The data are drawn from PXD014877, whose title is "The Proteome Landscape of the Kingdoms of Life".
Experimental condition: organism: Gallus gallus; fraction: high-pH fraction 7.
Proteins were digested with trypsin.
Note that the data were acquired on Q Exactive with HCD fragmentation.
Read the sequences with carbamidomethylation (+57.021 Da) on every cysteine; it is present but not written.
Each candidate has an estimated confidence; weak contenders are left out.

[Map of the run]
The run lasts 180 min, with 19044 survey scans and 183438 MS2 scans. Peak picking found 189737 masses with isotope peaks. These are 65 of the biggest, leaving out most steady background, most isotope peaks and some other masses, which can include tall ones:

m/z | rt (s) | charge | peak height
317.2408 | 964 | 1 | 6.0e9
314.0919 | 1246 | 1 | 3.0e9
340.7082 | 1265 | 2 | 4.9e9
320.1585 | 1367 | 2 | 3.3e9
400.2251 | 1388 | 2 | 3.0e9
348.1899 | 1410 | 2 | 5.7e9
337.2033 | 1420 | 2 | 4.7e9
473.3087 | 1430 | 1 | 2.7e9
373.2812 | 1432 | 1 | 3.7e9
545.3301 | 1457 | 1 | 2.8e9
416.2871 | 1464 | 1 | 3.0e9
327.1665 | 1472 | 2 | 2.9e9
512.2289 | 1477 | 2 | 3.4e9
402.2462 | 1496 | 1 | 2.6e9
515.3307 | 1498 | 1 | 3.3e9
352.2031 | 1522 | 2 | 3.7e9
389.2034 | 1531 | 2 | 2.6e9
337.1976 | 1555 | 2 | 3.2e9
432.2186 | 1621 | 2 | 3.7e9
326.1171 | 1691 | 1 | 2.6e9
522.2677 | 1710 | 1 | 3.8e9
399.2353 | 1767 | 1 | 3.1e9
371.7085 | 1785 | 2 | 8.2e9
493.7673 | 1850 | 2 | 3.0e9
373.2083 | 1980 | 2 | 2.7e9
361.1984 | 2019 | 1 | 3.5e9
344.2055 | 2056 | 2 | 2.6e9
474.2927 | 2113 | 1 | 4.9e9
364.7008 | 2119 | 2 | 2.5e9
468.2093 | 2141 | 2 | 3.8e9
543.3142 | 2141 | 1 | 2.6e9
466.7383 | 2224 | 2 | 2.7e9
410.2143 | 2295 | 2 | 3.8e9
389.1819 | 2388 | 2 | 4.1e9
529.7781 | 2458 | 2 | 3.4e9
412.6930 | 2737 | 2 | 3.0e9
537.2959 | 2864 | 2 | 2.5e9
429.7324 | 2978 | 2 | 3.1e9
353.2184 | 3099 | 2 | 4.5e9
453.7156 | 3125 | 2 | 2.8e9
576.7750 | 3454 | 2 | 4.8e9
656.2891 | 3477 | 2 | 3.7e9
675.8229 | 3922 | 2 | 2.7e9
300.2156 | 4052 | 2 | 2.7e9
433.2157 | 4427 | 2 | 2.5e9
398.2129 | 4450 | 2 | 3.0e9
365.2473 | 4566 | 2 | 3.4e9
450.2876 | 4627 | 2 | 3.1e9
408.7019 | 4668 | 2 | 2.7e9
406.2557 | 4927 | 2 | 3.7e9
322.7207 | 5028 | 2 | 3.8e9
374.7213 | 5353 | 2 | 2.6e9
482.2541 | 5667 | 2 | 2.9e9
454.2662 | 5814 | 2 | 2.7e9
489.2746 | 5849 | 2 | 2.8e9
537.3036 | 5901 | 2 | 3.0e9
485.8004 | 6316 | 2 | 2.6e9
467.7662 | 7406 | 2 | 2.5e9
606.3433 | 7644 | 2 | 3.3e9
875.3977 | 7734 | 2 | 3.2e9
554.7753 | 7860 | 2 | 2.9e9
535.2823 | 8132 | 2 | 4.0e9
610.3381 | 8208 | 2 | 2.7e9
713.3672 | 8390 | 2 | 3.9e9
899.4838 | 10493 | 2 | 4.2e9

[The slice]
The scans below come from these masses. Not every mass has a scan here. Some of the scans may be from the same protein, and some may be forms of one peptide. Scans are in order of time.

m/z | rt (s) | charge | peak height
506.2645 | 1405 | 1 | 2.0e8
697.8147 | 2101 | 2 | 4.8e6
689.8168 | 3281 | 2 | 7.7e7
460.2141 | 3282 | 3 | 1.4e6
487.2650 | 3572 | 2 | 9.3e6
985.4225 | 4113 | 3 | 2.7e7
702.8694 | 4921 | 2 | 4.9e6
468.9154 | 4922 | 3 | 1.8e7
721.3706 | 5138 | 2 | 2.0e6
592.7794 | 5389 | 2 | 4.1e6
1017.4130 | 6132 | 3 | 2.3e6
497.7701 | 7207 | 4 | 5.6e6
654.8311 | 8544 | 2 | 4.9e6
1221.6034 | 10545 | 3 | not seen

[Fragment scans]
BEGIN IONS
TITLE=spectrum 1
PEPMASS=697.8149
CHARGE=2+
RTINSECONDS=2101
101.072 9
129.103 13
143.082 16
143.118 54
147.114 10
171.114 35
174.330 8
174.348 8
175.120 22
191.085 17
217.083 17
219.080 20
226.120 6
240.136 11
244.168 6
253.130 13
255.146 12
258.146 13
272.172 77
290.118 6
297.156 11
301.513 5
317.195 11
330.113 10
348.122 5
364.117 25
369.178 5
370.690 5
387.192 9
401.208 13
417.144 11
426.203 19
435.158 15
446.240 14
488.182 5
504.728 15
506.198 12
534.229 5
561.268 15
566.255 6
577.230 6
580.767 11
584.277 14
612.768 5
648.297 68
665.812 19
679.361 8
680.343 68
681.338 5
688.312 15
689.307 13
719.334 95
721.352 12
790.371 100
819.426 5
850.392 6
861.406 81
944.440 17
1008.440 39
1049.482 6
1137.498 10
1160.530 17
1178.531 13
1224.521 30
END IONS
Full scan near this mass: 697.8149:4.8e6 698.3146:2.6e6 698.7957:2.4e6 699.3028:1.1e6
Marked peaks:
175.120 → y1+
317.195 → y3+
446.240 → y4+
561.268 → y5+
648.297 → y6+
719.334 → y7+
790.371 → y8+
861.406 → y9+
1008.440 → y10+
504.728 → y10++
1137.498 → y11+
1224.521 → y12+
612.768 → y12++
171.114 → b2+
258.146 → b3+
387.192 → b4+
534.229 → b5+
1160.530 → y12-CH4SO+
580.767 → y12-CH4SO++
240.136 → b3-H2O+
369.178 → b4-H2O+
143.118 → a2+
689.307 → precursor-NH3++
143.082 → AA internal
191.085 → M(ox)A-CO internal
217.083 → SE internal
219.080 → M(ox)A internal
290.118 → M(ox)AA internal
330.113 → EM(ox)A-H2O internal
348.122 → EM(ox)A internal
364.117 → SEM(ox) internal
435.158 → SEM(ox)A internal
What it could be:
1) AVSEM(ox)AAASDEAAR (99%)

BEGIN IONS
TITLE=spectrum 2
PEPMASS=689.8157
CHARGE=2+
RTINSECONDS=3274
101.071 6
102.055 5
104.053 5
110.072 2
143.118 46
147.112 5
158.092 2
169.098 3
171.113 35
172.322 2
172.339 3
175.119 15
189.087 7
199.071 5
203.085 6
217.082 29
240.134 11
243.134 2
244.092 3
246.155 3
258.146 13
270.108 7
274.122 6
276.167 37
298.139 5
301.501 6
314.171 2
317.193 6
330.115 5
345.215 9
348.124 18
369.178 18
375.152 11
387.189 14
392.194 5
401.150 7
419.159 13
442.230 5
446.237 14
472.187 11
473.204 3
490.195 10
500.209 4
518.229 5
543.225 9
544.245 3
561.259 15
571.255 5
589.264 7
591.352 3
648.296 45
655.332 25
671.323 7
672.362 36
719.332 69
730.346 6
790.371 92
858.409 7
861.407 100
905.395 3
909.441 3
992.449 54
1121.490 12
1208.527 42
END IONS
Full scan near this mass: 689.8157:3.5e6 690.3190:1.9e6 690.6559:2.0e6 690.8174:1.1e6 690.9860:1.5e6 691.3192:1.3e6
Against scan 1, the neutral mass is about 16.00 Da lighter. The peaks in common include that scan's y1+, y3+, y4+, y5+, y6+, y7+, y8+ and y9+. Shifted by that mass: scan 1's b5+ to 518.229, y10+ to 992.449, y11+ to 1121.490, y12+ to 1208.527.
Marked peaks:
175.119 → y1+
246.155 → y2+
317.193 → y3+
446.237 → y4+
561.259 → y5+
648.296 → y6+
719.332 → y7+
790.371 → y8+
861.407 → y9+
992.449 → y10+
1121.490 → y11+
1208.527 → y12+
171.113 → b2+
258.146 → b3+
387.189 → b4+
518.229 → b5+
589.264 → b6+
158.092 → y1-NH3+
240.134 → b3-H2O+
369.178 → b4-H2O+
571.255 → b6-H2O+
143.118 → a2+
189.087 → SE-CO internal
199.071 → SE-H2O internal
203.085 → MA internal
217.082 → SE internal
274.122 → MAA internal
330.115 → SEM-H2O internal
348.124 → SEM internal
419.159 → SEMA internal
102.055 → imm(E)
104.053 → imm(M)
What it could be:
1) AVSEMAAASDEAAR (99%)

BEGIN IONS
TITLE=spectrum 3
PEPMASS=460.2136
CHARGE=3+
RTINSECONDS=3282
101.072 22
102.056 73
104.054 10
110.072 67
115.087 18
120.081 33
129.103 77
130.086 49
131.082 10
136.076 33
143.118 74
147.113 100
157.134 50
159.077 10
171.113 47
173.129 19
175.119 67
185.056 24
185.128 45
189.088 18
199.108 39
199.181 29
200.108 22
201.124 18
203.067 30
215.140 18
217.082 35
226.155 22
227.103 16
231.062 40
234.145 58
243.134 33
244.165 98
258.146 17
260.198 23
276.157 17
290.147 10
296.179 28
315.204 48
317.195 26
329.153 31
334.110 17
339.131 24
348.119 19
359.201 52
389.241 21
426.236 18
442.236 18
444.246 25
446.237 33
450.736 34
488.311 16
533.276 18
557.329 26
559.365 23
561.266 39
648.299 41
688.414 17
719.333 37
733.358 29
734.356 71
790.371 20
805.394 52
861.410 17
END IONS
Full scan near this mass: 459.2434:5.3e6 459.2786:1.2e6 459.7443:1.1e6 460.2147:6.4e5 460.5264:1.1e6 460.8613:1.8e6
Same neutral mass as scan 2, at another charge and at about the same time. The peaks in common include that scan's y1+, y3+, y4+, y5+, y6+, y7+, y8+ and y9+.
Marked peaks:
175.119 → y1+
317.195 → y3+
446.237 → y4+
561.266 → y5+
648.299 → y6+
719.333 → y7+
790.371 → y8+
861.410 → y9+
171.113 → b2+
258.146 → b3+
143.118 → a2+
102.056 → imm(E)
104.054 → imm(M)
What it could be:
1) AVSEMAAASDEAAR (99%)

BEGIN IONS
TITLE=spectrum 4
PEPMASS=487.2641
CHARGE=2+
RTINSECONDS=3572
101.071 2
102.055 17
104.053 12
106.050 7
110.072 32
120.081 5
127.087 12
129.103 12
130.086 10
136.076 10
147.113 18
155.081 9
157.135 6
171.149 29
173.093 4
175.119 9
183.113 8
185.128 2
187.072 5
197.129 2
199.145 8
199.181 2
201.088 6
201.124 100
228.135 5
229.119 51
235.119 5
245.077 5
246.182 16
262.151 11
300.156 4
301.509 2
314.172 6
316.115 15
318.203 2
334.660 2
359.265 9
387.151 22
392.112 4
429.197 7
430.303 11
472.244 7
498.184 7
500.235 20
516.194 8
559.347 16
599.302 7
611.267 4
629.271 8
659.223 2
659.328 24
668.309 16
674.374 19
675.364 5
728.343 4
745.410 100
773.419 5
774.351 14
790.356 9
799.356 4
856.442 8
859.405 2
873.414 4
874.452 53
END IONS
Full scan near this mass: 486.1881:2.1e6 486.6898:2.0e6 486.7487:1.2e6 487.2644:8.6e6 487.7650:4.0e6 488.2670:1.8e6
Marked peaks:
147.113 → y1+
246.182 → y2+
359.265 → y3+
430.303 → y4+
559.347 → y5+
674.374 → y6+
745.410 → y7+
874.452 → y8+
229.119 → b2+
300.156 → b3+
728.343 → b7+
129.103 → y1-H2O+
130.086 → y1-NH3+
856.442 → y8-H2O+
201.124 → a2+
157.135 → AL-CO internal
173.093 → EA-CO internal
185.128 → AL internal
187.072 → AN(deam) internal
201.088 → EA internal
245.077 → N(deam)E internal
314.172 → EAL internal
316.115 → EAN(deam) internal
387.151 → AN(deam)EA internal
429.197 → N(deam)EAL internal
102.055 → imm(E)
What it could be:
1) VEAN(deam)EALVK (99%)

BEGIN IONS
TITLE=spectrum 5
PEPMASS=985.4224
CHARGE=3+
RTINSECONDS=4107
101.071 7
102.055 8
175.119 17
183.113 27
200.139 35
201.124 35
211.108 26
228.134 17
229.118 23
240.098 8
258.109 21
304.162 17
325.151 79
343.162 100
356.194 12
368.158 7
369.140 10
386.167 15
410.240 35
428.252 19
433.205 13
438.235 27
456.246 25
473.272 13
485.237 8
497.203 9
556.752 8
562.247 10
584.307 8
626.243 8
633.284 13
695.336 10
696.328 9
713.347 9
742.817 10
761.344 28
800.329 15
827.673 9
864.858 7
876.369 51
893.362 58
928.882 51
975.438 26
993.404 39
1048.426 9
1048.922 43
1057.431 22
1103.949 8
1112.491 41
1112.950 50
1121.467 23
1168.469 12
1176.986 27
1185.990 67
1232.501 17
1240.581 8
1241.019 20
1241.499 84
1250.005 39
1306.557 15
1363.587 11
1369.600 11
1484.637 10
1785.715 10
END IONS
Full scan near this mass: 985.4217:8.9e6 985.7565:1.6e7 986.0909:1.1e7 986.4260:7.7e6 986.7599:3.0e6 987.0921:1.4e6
Marked peaks:
175.119 → y1+
304.162 → y2+
433.205 → y3+
562.247 → y4+
633.284 → y5+
761.344 → y6+
876.369 → y7+
975.438 → y8+
1112.491 → y9+
556.752 → y9++
1369.600 → y11+
1484.637 → y12+
742.817 → y12++
800.329 → y13++
864.858 → y14++
1785.715 → y15+
893.362 → y15++
928.882 → y16++
993.404 → y17++
1057.431 → y18++
1121.467 → y19++
1185.990 → y20++
1250.005 → y21++
1306.557 → y22++
1363.587 → y23++
229.118 → b2+
343.162 → b3+
456.246 → b4+
584.307 → b5+
713.347 → b6+
1048.426 → y18-H2O++
1048.922 → y18-NH3++
1112.950 → y19-NH3++
1176.986 → y20-H2O++
1241.499 → y21-NH3++
211.108 → b2-H2O+
325.151 → b3-H2O+
438.235 → b4-H2O+
695.336 → b6-H2O+
696.328 → b6-NH3+
102.055 → a1+
201.124 → a2+
428.252 → a4+
200.139 → NI-CO internal
228.134 → NI internal
240.098 → QE-H2O internal
258.109 → QE internal
356.194 → NIQ internal
368.158 → QEQ-H2O internal
386.167 → QEQ internal
485.237 → NIQE internal
101.071 → imm(Q)
What it could be:
1) EVNIQEQQEAGEDDEQHVDQAEEER (99%)

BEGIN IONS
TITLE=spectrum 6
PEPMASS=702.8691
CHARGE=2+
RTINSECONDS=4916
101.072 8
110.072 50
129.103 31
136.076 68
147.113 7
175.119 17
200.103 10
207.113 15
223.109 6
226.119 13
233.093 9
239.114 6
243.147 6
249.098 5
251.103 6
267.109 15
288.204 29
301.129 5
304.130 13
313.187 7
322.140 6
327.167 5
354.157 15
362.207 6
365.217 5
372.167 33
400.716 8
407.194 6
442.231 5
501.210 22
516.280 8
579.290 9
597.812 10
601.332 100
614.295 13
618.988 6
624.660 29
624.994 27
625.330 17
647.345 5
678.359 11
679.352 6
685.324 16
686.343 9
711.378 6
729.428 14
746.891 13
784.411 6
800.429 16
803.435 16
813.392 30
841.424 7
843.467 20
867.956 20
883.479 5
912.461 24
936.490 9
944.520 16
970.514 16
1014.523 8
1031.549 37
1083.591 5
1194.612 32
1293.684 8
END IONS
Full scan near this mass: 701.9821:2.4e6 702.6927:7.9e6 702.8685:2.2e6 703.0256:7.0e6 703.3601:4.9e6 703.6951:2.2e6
Marked peaks:
147.113 → y1+
784.411 → y6+
883.479 → y7+
970.514 → y8+
1083.591 → y9+
251.103 → b2+
322.140 → b3+
129.103 → y1-H2O+
233.093 → b2-H2O+
304.130 → b3-H2O+
223.109 → a2+
101.072 → imm(Q)
110.072 → imm(H)
136.076 → imm(Y)
What it could be:
1) YSALSVQHQMLK (99%)

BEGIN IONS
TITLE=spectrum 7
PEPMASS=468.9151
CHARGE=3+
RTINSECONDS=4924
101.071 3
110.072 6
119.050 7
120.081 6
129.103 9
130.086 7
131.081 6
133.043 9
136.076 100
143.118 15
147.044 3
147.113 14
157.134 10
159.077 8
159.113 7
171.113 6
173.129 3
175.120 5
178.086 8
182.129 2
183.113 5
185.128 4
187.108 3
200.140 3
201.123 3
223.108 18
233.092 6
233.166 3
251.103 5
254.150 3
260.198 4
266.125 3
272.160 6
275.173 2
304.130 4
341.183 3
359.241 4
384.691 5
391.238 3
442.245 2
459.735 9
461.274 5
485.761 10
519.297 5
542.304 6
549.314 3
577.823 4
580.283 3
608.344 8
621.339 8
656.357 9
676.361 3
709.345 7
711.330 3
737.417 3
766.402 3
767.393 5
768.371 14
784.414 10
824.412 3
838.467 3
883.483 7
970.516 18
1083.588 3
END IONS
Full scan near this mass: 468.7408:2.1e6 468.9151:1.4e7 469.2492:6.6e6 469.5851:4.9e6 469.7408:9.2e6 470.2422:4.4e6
Same neutral mass as scan 6, at another charge and at about the same time. Recurring here: scan 6's b2+, y1+, y6+, y7+ and y8+.
Marked peaks:
147.113 → y1+
260.198 → y2+
391.238 → y3+
519.297 → y4+
656.357 → y5+
784.414 → y6+
883.483 → y7+
442.245 → y7++
970.516 → y8+
485.761 → y8++
542.304 → y9++
577.823 → y10++
621.339 → y11++
251.103 → b2+
129.103 → y1-H2O+
130.086 → y1-NH3+
767.393 → y6-NH3+
233.092 → b2-H2O+
304.130 → b3-H2O+
223.108 → a2+
131.081 → SA-CO internal
157.134 → AL-CO internal
159.077 → SA internal
159.113 → SV-CO internal
173.129 → LS-CO internal
183.113 → LS-H2O internal
185.128 → AL internal
187.108 → SV internal
201.123 → LS internal
254.150 → SAL-H2O internal
266.125 → QH internal
272.160 → SAL internal
101.071 → imm(Q)
110.072 → imm(H)
136.076 → imm(Y)
What it could be:
1) YSALSVQHQMLK (99%)

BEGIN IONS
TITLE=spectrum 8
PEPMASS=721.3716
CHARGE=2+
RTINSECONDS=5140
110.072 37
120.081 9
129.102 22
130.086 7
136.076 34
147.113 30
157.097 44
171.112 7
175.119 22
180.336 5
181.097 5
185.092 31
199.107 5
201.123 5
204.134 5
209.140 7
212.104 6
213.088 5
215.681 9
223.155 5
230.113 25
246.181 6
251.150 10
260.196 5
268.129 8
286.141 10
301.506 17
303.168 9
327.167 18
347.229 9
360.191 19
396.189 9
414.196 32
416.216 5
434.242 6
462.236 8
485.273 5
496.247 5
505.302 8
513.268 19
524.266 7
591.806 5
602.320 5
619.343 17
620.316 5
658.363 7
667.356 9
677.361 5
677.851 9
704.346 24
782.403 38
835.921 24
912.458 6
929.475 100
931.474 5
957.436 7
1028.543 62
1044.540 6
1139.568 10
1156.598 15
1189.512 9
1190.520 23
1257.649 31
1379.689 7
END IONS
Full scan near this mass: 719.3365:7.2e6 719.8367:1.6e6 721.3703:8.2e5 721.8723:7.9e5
Marked peaks:
147.113 → y1+
246.181 → y2+
347.229 → y3+
505.302 → y5+
619.343 → y6+
782.403 → y7+
929.475 → y8+
1028.543 → y9+
1156.598 → y10+
1257.649 → y11+
677.851 → y12++
185.092 → b2+
286.141 → b3+
414.196 → b4+
513.268 → b5+
129.102 → y1-H2O+
130.086 → y1-NH3+
602.320 → y6-NH3+
1139.568 → y10-NH3+
620.316 → y11-H2O++
268.129 → b3-H2O+
396.189 → b4-H2O+
157.097 → a2+
485.273 → a5+
171.112 → PT-CO internal
181.097 → PT-H2O internal
199.107 → PT internal
201.123 → TV internal
212.104 → TQ-H2O internal
230.113 → TQ internal
327.167 → PTQ internal
120.081 → imm(F)
136.076 → imm(Y)
What it could be:
1) SPTQVFYNGTTVK (99%)

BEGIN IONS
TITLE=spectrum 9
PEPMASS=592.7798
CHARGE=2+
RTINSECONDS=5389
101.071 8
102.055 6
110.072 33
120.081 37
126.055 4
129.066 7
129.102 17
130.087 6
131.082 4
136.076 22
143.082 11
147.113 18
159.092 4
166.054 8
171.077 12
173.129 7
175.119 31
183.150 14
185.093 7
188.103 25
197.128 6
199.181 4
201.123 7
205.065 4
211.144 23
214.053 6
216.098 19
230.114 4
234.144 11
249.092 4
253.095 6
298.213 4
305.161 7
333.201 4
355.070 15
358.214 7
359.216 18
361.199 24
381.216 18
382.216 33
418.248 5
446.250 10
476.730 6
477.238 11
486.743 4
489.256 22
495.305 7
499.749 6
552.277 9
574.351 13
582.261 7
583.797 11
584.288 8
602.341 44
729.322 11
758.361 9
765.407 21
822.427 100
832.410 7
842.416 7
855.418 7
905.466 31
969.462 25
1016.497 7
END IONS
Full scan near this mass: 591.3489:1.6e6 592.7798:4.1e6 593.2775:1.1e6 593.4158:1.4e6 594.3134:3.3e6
Marked peaks:
175.119 → y1+
361.199 → y2+
489.256 → y3+
602.341 → y4+
765.407 → y5+
822.427 → y6+
969.462 → y7+
216.098 → b2+
905.466 → y7-CH4SO+
188.103 → a2+
101.071 → imm(Q)
136.076 → imm(Y)
159.092 → imm(W)
What it could be:
1) NTM(ox)GYLQWR (99%)

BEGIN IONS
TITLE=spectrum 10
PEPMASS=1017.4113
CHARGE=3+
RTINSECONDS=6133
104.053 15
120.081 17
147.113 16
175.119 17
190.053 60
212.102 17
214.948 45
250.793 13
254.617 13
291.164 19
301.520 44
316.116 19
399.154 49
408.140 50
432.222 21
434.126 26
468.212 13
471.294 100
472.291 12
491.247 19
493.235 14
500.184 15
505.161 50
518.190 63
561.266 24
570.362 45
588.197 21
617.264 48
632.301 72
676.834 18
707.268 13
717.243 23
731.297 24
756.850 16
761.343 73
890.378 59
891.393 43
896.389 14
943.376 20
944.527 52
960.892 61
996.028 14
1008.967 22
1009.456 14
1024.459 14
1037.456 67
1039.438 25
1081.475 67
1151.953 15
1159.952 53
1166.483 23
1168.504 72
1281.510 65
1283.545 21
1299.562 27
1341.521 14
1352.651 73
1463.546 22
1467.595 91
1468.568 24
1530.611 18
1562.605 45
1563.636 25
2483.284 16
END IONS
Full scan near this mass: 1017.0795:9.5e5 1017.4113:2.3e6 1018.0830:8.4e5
Marked peaks:
175.119 → y1+
432.222 → y3+
561.266 → y4+
632.301 → y5+
761.343 → y6+
890.378 → y7+
1037.456 → y8+
1166.483 → y9+
1281.510 → y10+
1467.595 → y12+
960.892 → y16++
1159.952 → y20++
518.190 → b5+
617.264 → b6+
731.297 → b7+
500.184 → b5-H2O+
399.154 → PADD internal
104.053 → imm(M)
120.081 → imm(F)
What it could be:
1) AAMEDVNPADDPNNQGEDEFEEAEQER isolated at M+1 (95%)

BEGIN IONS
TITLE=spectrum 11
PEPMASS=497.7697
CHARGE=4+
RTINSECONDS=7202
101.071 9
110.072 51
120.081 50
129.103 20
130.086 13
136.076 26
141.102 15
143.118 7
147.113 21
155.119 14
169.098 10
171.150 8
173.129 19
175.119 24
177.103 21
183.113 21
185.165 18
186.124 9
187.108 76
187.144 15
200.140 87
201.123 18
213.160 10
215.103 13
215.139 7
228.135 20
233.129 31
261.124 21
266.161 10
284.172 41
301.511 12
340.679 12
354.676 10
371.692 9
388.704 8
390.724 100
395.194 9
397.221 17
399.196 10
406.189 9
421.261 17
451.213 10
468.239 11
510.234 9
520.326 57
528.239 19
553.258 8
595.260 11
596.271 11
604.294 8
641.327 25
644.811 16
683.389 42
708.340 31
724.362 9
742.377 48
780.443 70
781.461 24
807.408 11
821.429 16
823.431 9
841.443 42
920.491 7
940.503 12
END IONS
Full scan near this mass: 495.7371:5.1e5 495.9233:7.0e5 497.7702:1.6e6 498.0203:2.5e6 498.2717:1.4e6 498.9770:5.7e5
Marked peaks:
147.113 → y1+
284.172 → y2+
399.196 → y3+
528.239 → y4+
641.327 → y5+
742.377 → y6+
371.692 → y6++
841.443 → y7+
940.503 → y8+
228.135 → b2+
807.408 → b7+
468.239 → b8++
129.103 → y1-H2O+
130.086 → y1-NH3+
266.161 → y2-H2O+
510.234 → y4-H2O+
724.362 → y6-H2O+
823.431 → y7-H2O+
200.140 → a2+
101.071 → imm(Q)
110.072 → imm(H)
What it could be:
1) NLLSQHNQLVVTLEDHK (99%)

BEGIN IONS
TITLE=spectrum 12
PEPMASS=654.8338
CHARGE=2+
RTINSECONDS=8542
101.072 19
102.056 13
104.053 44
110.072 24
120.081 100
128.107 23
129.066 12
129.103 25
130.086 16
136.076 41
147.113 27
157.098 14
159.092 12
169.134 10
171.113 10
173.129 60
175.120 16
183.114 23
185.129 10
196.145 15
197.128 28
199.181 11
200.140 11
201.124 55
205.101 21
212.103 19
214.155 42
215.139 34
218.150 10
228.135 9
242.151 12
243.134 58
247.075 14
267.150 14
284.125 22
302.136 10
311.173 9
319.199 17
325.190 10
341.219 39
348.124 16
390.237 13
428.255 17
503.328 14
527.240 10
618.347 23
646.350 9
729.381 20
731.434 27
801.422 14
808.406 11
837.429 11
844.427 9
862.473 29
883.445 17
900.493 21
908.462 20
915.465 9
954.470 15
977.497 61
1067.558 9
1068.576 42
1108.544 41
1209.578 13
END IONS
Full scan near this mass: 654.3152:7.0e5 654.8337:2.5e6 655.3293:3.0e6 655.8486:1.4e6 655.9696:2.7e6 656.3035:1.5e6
Marked peaks:
147.113 → y1+
218.150 → y2+
319.199 → y3+
390.237 → y4+
618.347 → y6+
731.434 → y7+
862.473 → y8+
977.497 → y9+
1108.544 → y10+
1209.578 → y11+
201.124 → b2+
129.103 → y1-H2O+
130.086 → y1-NH3+
200.140 → y2-H2O+
183.114 → b2-H2O+
173.129 → a2+
348.124 → TMD internal
104.053 → imm(M)
What it could be:
1) VTMDMLDLATAK (99%)

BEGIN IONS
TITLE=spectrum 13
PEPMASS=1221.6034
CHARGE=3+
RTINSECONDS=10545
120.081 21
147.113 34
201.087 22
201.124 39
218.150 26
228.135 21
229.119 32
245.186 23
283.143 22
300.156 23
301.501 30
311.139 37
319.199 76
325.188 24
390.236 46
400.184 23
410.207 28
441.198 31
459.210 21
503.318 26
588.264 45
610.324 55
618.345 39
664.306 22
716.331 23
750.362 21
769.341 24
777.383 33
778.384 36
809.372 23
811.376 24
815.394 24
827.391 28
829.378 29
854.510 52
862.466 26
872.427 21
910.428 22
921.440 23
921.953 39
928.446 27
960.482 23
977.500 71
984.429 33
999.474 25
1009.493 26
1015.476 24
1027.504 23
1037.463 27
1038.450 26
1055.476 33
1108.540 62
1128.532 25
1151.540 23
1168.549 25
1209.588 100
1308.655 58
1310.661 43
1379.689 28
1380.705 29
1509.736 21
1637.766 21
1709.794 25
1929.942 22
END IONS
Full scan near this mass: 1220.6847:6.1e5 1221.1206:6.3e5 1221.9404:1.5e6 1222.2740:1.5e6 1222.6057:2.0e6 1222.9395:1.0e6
Against scan 12, the neutral mass is about 2354.14 Da heavier. Recurring here: scan 12's y2+, y3+, y4+, y6+, y8+, y9+, y10+ and y11+.
Marked peaks:
147.113 → y1+
218.150 → y2+
319.199 → y3+
390.236 → y4+
503.318 → y5+
618.345 → y6+
862.466 → y8+
977.500 → y9+
1108.540 → y10+
1209.588 → y11+
1308.655 → y12+
1379.689 → y13+
1637.766 → y15+
311.139 → b2+
410.207 → b3+
827.391 → b8+
928.446 → b9+
1027.504 → b10+
201.124 → y2-NH3+
960.482 → y9-NH3+
809.372 → b8-H2O+
910.428 → b9-H2O+
1009.493 → b10-H2O+
283.143 → a2+
201.087 → AE internal
228.135 → VQ internal
229.119 → LD internal
300.156 → EAV internal
400.184 → VNAD internal
120.081 → imm(F)
What it could be:
1) YFVSSGSVTVNADSTVQVLAEEAVTMDMLDLATAK (99%)

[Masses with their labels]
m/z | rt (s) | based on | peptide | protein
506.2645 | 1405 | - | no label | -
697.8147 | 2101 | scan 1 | AVSEM(ox)AAASDEAAR | ATP5D
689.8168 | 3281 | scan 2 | AVSEMAAASDEAAR | ATP5D
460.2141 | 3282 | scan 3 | AVSEMAAASDEAAR | ATP5D
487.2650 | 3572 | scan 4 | VEAN(deam)EALVK | ATP5D
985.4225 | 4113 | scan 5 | EVNIQEQQEAGEDDEQHVDQAEEER | GOLIM4
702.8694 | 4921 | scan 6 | YSALSVQHQMLK | GOLIM4
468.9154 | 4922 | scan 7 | YSALSVQHQMLK | GOLIM4
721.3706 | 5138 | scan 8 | SPTQVFYNGTTVK | ATP5D
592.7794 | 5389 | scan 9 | NTM(ox)GYLQWR | DNAJC11
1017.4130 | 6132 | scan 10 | AAMEDVNPADDPNNQGEDEFEEAEQER isolated at M+1 | GOLIM4
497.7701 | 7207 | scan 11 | NLLSQHNQLVVTLEDHK | GOLIM4
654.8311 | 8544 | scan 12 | VTMDMLDLATAK | ATP5D
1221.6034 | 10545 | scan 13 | YFVSSGSVTVNADSTVQVLAEEAVTMDMLDLATAK | ATP5D

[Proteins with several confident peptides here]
- Scans 1, 2, 3, 4, 8, 12 and 13: 5 peptides of ATP synthase F(1) complex subunit delta, mitochondrial (ATP5D, A0A1D5NW93). These scans cover residues 37-49, 90-124, 130-143 and 150-158 of its 161 residues.
- Scans 5, 6, 7, 10 and 11: 4 peptides of Golgi integral membrane protein 4 (GOLIM4, A0A8V0X4R6). These scans cover residues 111-122, 205-221, 332-356 and 553-579 of its 710 residues.